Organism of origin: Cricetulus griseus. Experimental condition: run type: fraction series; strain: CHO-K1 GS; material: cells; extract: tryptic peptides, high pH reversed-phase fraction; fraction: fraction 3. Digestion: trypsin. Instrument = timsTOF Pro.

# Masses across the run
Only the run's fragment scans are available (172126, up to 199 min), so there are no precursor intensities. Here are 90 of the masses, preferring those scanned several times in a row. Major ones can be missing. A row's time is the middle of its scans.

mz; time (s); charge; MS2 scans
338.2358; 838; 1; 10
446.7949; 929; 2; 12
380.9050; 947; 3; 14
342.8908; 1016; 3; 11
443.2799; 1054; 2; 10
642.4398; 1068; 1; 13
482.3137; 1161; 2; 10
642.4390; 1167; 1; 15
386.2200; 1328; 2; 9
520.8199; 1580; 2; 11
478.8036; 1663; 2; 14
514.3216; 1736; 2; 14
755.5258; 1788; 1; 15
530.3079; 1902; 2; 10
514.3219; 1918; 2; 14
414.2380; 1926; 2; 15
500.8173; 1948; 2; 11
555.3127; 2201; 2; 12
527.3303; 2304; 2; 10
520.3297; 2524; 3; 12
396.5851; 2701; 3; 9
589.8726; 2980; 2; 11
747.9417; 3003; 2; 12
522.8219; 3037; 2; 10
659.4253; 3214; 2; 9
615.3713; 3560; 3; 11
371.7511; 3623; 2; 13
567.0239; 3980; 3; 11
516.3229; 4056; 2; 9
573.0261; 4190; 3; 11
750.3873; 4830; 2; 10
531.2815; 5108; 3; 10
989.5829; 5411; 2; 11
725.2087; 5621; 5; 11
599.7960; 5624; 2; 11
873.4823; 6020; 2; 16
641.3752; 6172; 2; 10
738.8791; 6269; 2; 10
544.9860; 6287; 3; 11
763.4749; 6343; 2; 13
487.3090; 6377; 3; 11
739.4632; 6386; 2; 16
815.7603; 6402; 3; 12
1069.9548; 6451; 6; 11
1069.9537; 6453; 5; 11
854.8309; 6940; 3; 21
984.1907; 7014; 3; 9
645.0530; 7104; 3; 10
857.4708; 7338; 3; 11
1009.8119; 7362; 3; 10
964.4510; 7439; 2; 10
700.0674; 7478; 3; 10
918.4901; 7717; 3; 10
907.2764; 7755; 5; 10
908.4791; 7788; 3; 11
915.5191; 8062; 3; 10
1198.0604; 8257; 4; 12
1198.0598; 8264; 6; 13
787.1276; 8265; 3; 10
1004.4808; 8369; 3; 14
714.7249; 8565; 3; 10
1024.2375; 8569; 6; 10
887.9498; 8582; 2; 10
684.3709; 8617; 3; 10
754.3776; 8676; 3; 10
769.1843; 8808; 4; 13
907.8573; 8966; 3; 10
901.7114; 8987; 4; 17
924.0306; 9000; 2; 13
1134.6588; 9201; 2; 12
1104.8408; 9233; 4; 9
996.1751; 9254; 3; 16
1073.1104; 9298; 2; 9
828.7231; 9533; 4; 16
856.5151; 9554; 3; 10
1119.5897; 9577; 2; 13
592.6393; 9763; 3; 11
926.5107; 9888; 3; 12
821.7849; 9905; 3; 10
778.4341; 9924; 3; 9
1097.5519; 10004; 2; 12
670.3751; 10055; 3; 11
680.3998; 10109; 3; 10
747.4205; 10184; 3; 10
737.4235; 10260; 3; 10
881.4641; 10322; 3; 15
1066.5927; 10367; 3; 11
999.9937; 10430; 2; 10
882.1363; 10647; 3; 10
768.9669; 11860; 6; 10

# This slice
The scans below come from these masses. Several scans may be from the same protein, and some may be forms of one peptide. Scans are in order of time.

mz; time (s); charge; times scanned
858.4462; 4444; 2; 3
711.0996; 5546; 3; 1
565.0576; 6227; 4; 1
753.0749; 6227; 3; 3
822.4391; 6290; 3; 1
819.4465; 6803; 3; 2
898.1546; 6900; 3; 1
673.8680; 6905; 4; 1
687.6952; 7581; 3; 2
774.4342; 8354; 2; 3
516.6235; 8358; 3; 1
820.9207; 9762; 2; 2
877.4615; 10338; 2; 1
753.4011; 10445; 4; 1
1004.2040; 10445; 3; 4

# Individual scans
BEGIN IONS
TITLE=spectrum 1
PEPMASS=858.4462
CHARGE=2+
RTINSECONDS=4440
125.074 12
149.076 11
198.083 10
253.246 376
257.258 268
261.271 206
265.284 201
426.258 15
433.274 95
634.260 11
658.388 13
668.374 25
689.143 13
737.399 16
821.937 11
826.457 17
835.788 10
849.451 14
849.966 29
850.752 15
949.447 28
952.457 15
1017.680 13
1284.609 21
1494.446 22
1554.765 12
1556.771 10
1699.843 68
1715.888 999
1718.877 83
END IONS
Best hit: [TMTpro]-QPGAMC[Carbamidomethyl]VC[Carbamidomethyl]GK[TMTpro] (likely)
Labelled peaks: b1 at 433.274, b4 at 658.388, y3 at 668.374, precursor-H2O^2+ at 849.451, b6 at 949.447, precursor at 1715.888

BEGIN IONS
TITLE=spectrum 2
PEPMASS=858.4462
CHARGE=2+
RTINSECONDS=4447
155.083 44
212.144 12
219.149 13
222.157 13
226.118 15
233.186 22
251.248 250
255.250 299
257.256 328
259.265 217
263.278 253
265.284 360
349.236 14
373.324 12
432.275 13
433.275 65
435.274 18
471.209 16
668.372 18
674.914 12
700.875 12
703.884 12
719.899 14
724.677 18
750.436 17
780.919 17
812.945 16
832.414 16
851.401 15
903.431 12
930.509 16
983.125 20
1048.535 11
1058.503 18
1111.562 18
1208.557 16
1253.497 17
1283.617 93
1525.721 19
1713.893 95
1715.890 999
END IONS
Best hit: [TMTpro]-QPGAMC[Carbamidomethyl]VC[Carbamidomethyl]GK[TMTpro] (toss-up)
Labelled peaks: b1 at 433.275, y3 at 668.372, b7 at 1048.535, y6 at 1058.503, b8 at 1208.557, y9 at 1283.617, precursor at 1715.890

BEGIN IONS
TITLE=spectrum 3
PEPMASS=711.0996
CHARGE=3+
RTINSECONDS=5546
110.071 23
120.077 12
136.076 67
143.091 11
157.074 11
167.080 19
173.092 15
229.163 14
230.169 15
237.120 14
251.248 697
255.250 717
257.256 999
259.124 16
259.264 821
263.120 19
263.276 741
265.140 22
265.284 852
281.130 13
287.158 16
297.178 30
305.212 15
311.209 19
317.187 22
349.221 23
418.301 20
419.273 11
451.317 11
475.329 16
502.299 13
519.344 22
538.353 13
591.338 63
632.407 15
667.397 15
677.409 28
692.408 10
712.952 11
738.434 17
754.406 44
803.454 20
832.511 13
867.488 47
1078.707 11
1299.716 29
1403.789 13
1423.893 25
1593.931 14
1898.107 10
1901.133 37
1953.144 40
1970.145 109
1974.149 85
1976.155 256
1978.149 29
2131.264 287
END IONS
Best hit: [TMTpro]-LTIAEK[TMTpro]EAESK[TMTpro] (very likely)
Labelled peaks: b1 at 418.301, y1 at 451.317, b2 at 519.344, y2 at 538.353, y3 at 667.397, y4 at 738.434, b5 at 832.511, y5 at 867.488, b9 at 1593.931

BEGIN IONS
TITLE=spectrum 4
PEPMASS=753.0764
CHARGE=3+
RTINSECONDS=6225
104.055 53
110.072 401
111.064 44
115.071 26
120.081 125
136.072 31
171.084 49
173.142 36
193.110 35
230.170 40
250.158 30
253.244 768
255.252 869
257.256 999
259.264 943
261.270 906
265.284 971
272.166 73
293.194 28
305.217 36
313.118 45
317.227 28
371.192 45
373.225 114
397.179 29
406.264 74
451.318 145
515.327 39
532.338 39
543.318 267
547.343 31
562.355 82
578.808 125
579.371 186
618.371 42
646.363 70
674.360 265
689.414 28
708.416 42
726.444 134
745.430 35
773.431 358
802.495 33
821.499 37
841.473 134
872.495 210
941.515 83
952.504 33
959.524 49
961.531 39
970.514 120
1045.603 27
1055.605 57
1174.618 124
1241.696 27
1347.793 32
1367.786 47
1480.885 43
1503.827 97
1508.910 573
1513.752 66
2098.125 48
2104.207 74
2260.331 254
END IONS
Best hit: [TMTpro]-THMVVSNTLEDFQK[TMTpro] (near certain)
Labelled peaks: M immonium at 104.055, H immonium at 110.072, F immonium at 120.081, b2^2+ at 272.166, b1 at 406.264, y1 at 451.318, a2 at 515.327, b2 at 543.318, y2-NH3 at 562.355, b8-H2O^2+ at 578.808, y2 at 579.371, a3 at 646.363, b3 at 674.360, y3 at 726.444, a4 at 745.430, b4 at 773.431, y4 at 841.473, b5 at 872.495, b6-H2O at 941.515, y5-H2O at 952.504, b6 at 959.524, y5 at 970.514, b8 at 1174.618, b11-H2O at 1513.752

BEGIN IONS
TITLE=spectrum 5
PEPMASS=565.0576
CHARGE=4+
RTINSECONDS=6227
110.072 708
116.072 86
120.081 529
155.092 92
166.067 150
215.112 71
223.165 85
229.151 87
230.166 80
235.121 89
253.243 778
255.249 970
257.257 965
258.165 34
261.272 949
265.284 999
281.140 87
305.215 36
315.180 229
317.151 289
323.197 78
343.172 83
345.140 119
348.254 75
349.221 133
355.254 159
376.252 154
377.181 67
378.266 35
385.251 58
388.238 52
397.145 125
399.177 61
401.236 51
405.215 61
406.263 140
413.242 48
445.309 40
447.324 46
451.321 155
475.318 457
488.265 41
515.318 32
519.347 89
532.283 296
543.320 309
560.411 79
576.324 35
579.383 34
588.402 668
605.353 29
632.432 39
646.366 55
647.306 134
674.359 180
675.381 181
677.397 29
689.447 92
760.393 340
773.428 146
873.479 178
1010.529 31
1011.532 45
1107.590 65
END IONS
Same neutral mass as scan 4, in a different charge state and at about the same time. The peaks in common include scan 4's b1, b2, b3, b4, y1 and y2.
Best hit: [TMTpro]-THMVVSNTLEDFQK[TMTpro] (very likely)
Labelled peaks: H immonium at 110.072, F immonium at 120.081, intact tag at 305.215, a1 at 378.266, b1 at 406.263, y1 at 451.321, a2 at 515.318, b2 at 543.320, y2 at 579.383, a3 at 646.366, b3 at 674.359, b4 at 773.428

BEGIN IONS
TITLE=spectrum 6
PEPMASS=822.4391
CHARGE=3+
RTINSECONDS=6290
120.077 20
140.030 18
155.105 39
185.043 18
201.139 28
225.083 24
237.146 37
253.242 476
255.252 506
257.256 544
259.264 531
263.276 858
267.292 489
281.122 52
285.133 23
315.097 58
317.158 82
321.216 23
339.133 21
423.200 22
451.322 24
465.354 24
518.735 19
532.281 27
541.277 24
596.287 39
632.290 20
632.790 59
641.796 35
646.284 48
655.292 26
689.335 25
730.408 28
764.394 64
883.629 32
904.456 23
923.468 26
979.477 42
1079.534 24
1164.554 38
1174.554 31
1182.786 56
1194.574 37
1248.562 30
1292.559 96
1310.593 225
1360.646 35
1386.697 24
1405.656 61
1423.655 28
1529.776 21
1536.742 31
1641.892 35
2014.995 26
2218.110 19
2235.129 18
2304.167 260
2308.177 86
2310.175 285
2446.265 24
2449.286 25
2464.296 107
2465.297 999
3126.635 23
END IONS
Best hit: [TMTpro]-C[Carbamidomethyl]GEIDC[Carbamidomethyl]EDWIK[TMTpro]K[TMTpro] (toss-up)
Labelled peaks: y1 at 451.322, b4 at 764.394, y2 at 883.629, y4 at 1182.786, b11 at 2014.995, precursor at 2465.297

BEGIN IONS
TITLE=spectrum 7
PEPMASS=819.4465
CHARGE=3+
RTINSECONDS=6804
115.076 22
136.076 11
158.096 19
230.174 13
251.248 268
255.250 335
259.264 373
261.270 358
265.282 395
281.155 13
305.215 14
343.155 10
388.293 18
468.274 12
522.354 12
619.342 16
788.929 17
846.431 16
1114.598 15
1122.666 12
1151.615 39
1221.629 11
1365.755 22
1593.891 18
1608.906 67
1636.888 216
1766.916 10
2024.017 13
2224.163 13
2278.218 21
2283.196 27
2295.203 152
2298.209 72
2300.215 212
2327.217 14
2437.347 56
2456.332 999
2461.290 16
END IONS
Best hit: [TMTpro]-GITNALSEEDREALMAK[TMTpro] (likely)
Labelled peaks: intact tag at 305.215, y2 at 522.354, y8^2+ at 619.342, y7 at 1122.666, y13 at 1766.916, precursor at 2456.332

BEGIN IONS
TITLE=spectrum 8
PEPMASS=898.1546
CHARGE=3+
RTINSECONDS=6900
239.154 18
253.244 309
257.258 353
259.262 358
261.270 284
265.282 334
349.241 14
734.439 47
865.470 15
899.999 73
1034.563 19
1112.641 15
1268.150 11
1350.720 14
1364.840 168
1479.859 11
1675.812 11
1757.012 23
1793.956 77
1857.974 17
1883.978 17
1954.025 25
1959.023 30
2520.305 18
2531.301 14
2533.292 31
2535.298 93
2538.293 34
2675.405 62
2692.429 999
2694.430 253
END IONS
Best hit: [TMTpro]-MC[Carbamidomethyl]EIVFEDPK[TMTpro]TPGEK[TMTpro] (very likely)
Labelled peaks: y4 at 734.439, y7 at 1364.840, y8 at 1479.859, b10 at 1857.974, b11 at 1959.023

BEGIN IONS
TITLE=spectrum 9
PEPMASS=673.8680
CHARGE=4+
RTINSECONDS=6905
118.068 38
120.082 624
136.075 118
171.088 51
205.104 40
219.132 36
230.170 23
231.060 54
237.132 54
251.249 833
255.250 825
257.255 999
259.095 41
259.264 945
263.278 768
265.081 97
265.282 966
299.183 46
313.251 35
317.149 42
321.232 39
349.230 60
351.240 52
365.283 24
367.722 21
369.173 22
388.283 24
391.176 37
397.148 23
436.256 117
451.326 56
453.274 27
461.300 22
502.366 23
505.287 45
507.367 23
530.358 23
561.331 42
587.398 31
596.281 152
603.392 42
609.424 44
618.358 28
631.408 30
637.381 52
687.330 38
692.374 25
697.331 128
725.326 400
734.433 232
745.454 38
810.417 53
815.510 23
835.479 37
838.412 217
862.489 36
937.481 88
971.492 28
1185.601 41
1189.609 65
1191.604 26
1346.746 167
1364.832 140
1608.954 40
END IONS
Best hit: [TMTpro]-MC[Carbamidomethyl]EIVFEDPK[TMTpro]TPGEK[TMTpro] (near certain)
Labelled peaks: F immonium at 120.082, y4^2+ at 367.722, b1 at 436.256, y1 at 451.326, b2 at 596.281, int(PK[TMTpro]T) at 631.408, y3 at 637.381, a3 at 697.331, b3 at 725.326, y4 at 734.433, a4 at 810.417, y5 at 835.479, b4 at 838.412, b5 at 937.481, b11-NH3^2+ at 971.492, y7 at 1364.832

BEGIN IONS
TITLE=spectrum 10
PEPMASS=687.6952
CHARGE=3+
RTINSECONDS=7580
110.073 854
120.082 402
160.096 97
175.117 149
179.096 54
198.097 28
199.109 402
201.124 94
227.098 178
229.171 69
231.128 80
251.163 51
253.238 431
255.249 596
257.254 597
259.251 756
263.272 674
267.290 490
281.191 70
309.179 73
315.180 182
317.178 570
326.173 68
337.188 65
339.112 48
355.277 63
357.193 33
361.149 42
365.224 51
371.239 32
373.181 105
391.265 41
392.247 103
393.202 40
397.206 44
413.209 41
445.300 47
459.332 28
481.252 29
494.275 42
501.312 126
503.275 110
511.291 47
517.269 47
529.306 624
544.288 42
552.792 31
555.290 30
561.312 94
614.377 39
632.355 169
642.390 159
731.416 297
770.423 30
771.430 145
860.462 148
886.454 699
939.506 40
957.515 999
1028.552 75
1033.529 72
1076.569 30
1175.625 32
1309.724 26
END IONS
Best hit: [TMTpro]-SHIEDFAPEVAWVTR (near certain)
Labelled peaks: H immonium at 110.073, F immonium at 120.082, y1 at 175.117, int(VT) at 201.124, int(PEV) at 326.173, int(VAW) at 357.193, b1 at 392.247, int(APEV) at 397.206, a2 at 501.312, b2-H2O at 511.291, b6^2+ at 517.269, b2 at 529.306, y4-NH3 at 544.288, b7^2+ at 552.792, y4 at 561.312, y5 at 632.355, b3 at 642.390, y6 at 731.416, b4 at 771.430, y7 at 860.462, b5 at 886.454, y8-H2O at 939.506, y8 at 957.515, y9 at 1028.552, b6 at 1033.529, y10 at 1175.625

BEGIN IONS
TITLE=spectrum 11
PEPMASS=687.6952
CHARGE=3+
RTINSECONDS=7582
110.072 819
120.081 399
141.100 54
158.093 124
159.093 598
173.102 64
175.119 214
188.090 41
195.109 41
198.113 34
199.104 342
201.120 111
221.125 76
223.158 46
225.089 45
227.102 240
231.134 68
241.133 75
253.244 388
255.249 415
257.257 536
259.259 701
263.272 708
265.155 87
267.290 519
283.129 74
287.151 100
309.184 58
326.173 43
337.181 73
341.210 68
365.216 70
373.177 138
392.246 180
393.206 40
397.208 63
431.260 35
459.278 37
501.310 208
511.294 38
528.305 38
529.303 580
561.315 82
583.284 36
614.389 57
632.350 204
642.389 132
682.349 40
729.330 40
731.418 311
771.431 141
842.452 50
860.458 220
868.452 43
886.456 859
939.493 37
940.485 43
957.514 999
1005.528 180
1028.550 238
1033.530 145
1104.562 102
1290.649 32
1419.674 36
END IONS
The same precursor as scan 10 and at about the same time. The peaks in common include scan 10's b6, y1, y4, y5, y6, y7, y8 and y9.
Best hit: [TMTpro]-SHIEDFAPEVAWVTR (near certain)
Labelled peaks: H immonium at 110.072, F immonium at 120.081, y1-NH3 at 158.093, W immonium at 159.093, y1 at 175.119, int(PE) at 227.102, b2^2+ at 265.155, int(PEV) at 326.173, b1 at 392.246, int(APEV) at 397.208, a2 at 501.310, b2-H2O at 511.294, b2 at 529.303, y4 at 561.315, int(PEVAW) at 583.284, a3 at 614.389, y5 at 632.350, b3 at 642.389, y6 at 731.418, b4 at 771.431, y7-H2O at 842.452, y7 at 860.458, b5-H2O at 868.452, b5 at 886.456, y8-H2O at 939.493, y8-NH3 at 940.485, y8 at 957.514, a6 at 1005.528, y9 at 1028.550, b6 at 1033.530, b7 at 1104.562, y11 at 1290.649, y12 at 1419.674

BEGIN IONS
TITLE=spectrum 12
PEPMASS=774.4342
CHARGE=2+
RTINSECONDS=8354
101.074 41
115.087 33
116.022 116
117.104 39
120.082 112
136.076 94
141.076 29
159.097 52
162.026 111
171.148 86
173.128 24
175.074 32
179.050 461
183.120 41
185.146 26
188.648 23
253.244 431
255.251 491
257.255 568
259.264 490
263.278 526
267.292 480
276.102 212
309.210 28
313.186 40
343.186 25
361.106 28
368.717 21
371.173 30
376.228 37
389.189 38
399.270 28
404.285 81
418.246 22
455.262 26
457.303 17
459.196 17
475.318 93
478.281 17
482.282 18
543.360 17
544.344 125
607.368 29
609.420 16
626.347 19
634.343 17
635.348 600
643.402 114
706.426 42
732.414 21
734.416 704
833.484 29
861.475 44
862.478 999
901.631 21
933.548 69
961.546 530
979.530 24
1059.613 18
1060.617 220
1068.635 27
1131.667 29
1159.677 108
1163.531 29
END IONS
Best hit: [TMTpro]-VAC[Carbamidomethyl]VQVVVIPC[Carbamidomethyl] (near certain)
Labelled peaks: y1 at 179.050, y2 at 276.102, y3-H2O at 371.173, y3 at 389.189, b1 at 404.285, b2-H2O at 457.303, b2 at 475.318, b3 at 635.348, a4 at 706.426, b4 at 734.416, b5 at 862.478, a6 at 933.548, b6 at 961.546, b7 at 1060.617, b8 at 1159.677

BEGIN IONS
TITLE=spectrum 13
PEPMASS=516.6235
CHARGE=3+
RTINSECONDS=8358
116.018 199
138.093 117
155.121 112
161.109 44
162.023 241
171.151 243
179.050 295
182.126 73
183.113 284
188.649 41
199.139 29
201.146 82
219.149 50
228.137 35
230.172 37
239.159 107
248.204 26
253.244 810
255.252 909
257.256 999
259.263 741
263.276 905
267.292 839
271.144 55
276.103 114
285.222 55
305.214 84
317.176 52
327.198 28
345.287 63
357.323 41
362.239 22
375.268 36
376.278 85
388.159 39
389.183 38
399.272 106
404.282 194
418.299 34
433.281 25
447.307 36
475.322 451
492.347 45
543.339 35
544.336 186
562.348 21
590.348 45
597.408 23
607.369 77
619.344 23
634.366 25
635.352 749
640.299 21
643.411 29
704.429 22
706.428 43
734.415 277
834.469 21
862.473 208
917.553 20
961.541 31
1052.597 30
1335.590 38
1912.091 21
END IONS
Same neutral mass as scan 12, in a different charge state and at about the same time. Shared peaks include that scan's b2, b3, b4, b5, b6, y1, y2 and y3.
Best hit: [TMTpro]-VAC[Carbamidomethyl]VQVVVIPC[Carbamidomethyl] (near certain)
Labelled peaks: y1 at 179.050, y2 at 276.103, intact tag at 305.214, y3 at 389.183, b1 at 404.282, b2 at 475.322, b3 at 635.352, b4 at 734.415, b5 at 862.473, b6 at 961.541

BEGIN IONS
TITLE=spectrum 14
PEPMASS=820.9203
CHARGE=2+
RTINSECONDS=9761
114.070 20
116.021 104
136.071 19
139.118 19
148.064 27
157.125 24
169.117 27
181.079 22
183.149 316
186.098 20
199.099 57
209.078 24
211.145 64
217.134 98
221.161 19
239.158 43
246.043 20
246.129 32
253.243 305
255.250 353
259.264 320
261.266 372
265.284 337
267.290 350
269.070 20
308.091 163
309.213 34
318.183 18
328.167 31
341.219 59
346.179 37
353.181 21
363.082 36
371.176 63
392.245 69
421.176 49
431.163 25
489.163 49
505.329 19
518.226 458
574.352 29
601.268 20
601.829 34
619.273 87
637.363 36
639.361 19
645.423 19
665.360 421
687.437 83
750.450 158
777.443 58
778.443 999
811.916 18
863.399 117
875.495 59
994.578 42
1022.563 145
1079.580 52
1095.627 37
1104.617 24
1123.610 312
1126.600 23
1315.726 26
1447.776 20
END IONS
Best hit: [TMTpro]-SLC[Carbamidomethyl]IPFTPLC[Carbamidomethyl]E (near certain)
Labelled peaks: int(IP-CO) at 183.149, int(IP) at 211.145, y2 at 308.091, int(C[Carbamidomethyl]IP) at 371.176, b1 at 392.245, y3 at 421.176, b2 at 505.329, y4 at 518.226, y5-H2O at 601.268, y5 at 619.273, a3 at 637.363, b3 at 665.360, a4 at 750.450, b4 at 778.443, precursor-H2O^2+ at 811.916, y7 at 863.399, b5 at 875.495, b6 at 1022.563, b7 at 1123.610, b9-H2O at 1315.726

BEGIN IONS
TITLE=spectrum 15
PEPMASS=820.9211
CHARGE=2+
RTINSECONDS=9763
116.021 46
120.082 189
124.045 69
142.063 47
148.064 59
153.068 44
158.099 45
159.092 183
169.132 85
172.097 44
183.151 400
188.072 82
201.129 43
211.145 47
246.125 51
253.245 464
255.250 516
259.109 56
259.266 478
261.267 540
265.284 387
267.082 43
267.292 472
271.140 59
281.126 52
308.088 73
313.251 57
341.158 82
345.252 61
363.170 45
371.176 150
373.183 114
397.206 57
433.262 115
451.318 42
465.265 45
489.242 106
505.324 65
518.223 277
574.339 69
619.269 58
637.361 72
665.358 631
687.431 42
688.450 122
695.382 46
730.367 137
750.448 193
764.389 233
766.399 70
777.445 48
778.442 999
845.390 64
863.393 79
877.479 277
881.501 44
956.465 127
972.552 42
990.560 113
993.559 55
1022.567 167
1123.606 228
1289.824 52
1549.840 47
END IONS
Same precursor as scan 14 and at about the same time. The peaks in common include scan 14's b3, b4, b6, b7, y2, y4, y5 and y7.
Best hit: [TMTpro]-SLC[Carbamidomethyl]IPFTPLC[Carbamidomethyl]E (near certain)
Labelled peaks: F immonium at 120.082, y2 at 308.088, b2 at 505.324, y4 at 518.223, y5 at 619.269, a3 at 637.361, b3 at 665.358, a4 at 750.448, b4 at 778.442, y7-H2O at 845.390, y7 at 863.393, b6 at 1022.567, b7 at 1123.606

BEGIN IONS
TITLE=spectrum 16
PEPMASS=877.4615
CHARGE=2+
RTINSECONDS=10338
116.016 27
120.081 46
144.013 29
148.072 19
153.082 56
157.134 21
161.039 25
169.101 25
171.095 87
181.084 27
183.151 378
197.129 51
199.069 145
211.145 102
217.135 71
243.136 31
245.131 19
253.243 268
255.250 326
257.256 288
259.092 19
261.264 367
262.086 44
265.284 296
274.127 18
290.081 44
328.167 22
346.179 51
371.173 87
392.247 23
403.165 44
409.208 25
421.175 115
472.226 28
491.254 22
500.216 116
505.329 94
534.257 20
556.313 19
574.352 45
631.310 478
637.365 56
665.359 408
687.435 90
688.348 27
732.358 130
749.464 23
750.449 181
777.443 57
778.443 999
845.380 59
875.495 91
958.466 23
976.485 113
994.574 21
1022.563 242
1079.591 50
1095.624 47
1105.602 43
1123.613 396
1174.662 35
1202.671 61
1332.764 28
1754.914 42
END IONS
Against scan 15, this peptide measures about 113.08 Da heavier. Shared peaks include scan 15's b2, b3, b4, b6 and b7. Moved by the same mass: that scan's y2 to 421.175 (y3 here), y4 to 631.310 (y5 here), y5 to 732.358 (y6 here), y7 to 976.485 (y8 here).
Best hit: [TMTpro]-SLC[Carbamidomethyl]IPFTPLC[Carbamidomethyl]EL (near certain)
Labelled peaks: F immonium at 120.081, int(IP) at 211.145, y2-H2O at 243.136, int(C[Carbamidomethyl]E-CO) at 262.086, int(C[Carbamidomethyl]E) at 290.081, int(C[Carbamidomethyl]IP) at 371.173, b1 at 392.247, y3-H2O at 403.165, y3 at 421.175, int(PLC[Carbamidomethyl]E) at 500.216, b2 at 505.329, y4 at 534.257, int(PFTPL) at 556.313, y5 at 631.310, a3 at 637.365, b3 at 665.359, y6 at 732.358, a4 at 750.449, b4 at 778.443, b5 at 875.495, y8-H2O at 958.466, y8 at 976.485, a6 at 994.574, b6 at 1022.563, b7-H2O at 1105.602, b7 at 1123.613

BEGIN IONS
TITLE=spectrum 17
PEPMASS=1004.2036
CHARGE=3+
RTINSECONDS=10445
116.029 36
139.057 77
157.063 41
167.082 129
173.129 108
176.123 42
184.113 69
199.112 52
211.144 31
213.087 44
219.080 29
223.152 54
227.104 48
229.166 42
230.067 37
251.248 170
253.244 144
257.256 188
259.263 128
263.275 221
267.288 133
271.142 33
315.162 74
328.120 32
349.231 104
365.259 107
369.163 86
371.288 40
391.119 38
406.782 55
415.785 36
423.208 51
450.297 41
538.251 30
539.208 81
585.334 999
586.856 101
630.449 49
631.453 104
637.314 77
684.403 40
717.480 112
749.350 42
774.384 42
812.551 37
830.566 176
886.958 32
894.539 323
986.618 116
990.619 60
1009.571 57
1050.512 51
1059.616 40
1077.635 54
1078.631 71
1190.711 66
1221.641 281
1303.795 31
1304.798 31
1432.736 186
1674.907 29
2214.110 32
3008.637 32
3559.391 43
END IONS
Best hit: [TMTpro]-VLLSIC[Carbamidomethyl]SLLC[Carbamidomethyl]DPNPDDPLVPEIAR (near certain)
Labelled peaks: int(PL) at 211.144, int(DP) at 213.087, int(PE) at 227.104, int(PDDPL) at 538.251, int(PNPDD) at 539.208, y5 at 585.334, b3 at 630.449, int(PDDPLV) at 637.314, y6 at 684.403, b4 at 717.480, y14^2+ at 774.384, b5-H2O at 812.551, b5 at 830.566, y8 at 894.539, y9 at 1009.571, b7-H2O at 1059.616, b7 at 1077.635, b7 isotope at 1078.631, b8 at 1190.711, y11 at 1221.641, b9 at 1303.795, b9 isotope at 1304.798, y13 at 1432.736, b17 at 2214.110

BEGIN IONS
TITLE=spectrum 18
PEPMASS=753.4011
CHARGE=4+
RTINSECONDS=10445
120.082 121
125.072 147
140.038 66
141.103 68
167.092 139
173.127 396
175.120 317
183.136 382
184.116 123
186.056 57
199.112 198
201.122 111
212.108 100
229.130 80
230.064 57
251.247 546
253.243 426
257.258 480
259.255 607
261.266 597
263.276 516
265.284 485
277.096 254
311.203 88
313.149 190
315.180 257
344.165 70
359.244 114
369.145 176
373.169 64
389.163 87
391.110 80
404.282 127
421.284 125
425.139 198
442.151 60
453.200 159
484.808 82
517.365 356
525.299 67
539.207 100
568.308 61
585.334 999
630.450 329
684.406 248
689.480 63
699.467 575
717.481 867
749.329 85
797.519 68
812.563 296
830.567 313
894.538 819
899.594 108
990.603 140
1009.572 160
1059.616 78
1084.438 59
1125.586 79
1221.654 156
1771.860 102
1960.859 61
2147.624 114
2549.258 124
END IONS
The same neutral mass as scan 17, in a different charge state and at about the same time. Recurring here: that scan's b3, b4, b5, y5, y6, y8, y9 and y11.
Best hit: [TMTpro]-VLLSIC[Carbamidomethyl]SLLC[Carbamidomethyl]DPNPDDPLVPEIAR (near certain)
Labelled peaks: int(LS-CO) at 173.127, y1 at 175.120, int(LS) at 201.122, y2-NH3 at 229.130, y3 at 359.244, b1 at 404.282, b2 at 517.365, int(PNPDD) at 539.207, y5-NH3 at 568.308, y5 at 585.334, b3 at 630.450, y6 at 684.406, b4-H2O at 699.467, b4 at 717.481, b5-H2O at 812.563, b5 at 830.567, y8 at 894.538, b6 at 990.603, y9 at 1009.572, b7-H2O at 1059.616, y11 at 1221.654

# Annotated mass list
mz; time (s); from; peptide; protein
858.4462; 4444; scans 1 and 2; [TMTpro]-QPGAMC[Carbamidomethyl]VC[Carbamidomethyl]GK[TMTpro] (uncertain); EPRS1, if the peptide is right
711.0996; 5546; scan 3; [TMTpro]-LTIAEK[TMTpro]EAESK[TMTpro]; EPRS1
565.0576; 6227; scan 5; [TMTpro]-THMVVSNTLEDFQK[TMTpro]; EPRS1
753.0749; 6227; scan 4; [TMTpro]-THMVVSNTLEDFQK[TMTpro]; EPRS1
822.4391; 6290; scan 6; [TMTpro]-C[Carbamidomethyl]GEIDC[Carbamidomethyl]EDWIK[TMTpro]K[TMTpro] (only a guess); EPRS1, if the peptide is right
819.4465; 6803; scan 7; [TMTpro]-GITNALSEEDREALMAK[TMTpro] (uncertain); EPRS1, if the peptide is right
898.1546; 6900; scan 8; [TMTpro]-MC[Carbamidomethyl]EIVFEDPK[TMTpro]TPGEK[TMTpro]; EPRS1
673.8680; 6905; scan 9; [TMTpro]-MC[Carbamidomethyl]EIVFEDPK[TMTpro]TPGEK[TMTpro]; EPRS1
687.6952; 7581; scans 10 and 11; [TMTpro]-SHIEDFAPEVAWVTR; EPRS1
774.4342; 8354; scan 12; [TMTpro]-VAC[Carbamidomethyl]VQVVVIPC[Carbamidomethyl]; EPRS1
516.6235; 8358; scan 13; [TMTpro]-VAC[Carbamidomethyl]VQVVVIPC[Carbamidomethyl]; EPRS1
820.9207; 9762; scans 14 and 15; [TMTpro]-SLC[Carbamidomethyl]IPFTPLC[Carbamidomethyl]E; EPRS1
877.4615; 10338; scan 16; [TMTpro]-SLC[Carbamidomethyl]IPFTPLC[Carbamidomethyl]EL; EPRS1
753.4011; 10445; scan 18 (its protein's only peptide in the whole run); [TMTpro]-VLLSIC[Carbamidomethyl]SLLC[Carbamidomethyl]DPNPDDPLVPEIAR; E2 ubiquitin-conjugating enzyme (A0A061IK13) (rests on one peptide)
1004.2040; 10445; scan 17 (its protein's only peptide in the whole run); [TMTpro]-VLLSIC[Carbamidomethyl]SLLC[Carbamidomethyl]DPNPDDPLVPEIAR; E2 ubiquitin-conjugating enzyme (A0A061IK13) (rests on one peptide)

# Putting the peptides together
- Scans 3, 4, 5, 8, 9, 10, 11, 12, 13, 14, 15 and 16: 7 peptides of Bifunctional glutamate/proline--tRNA ligase (EPRS1, Q7SIA2). These scans cover residues 1091-1105, 1250-1264, 1298-1308, 1389-1399, 1421-1434 and 1477-1488 of its 1511 residues. Scans 1, 2, 6 and 7 may belong here too.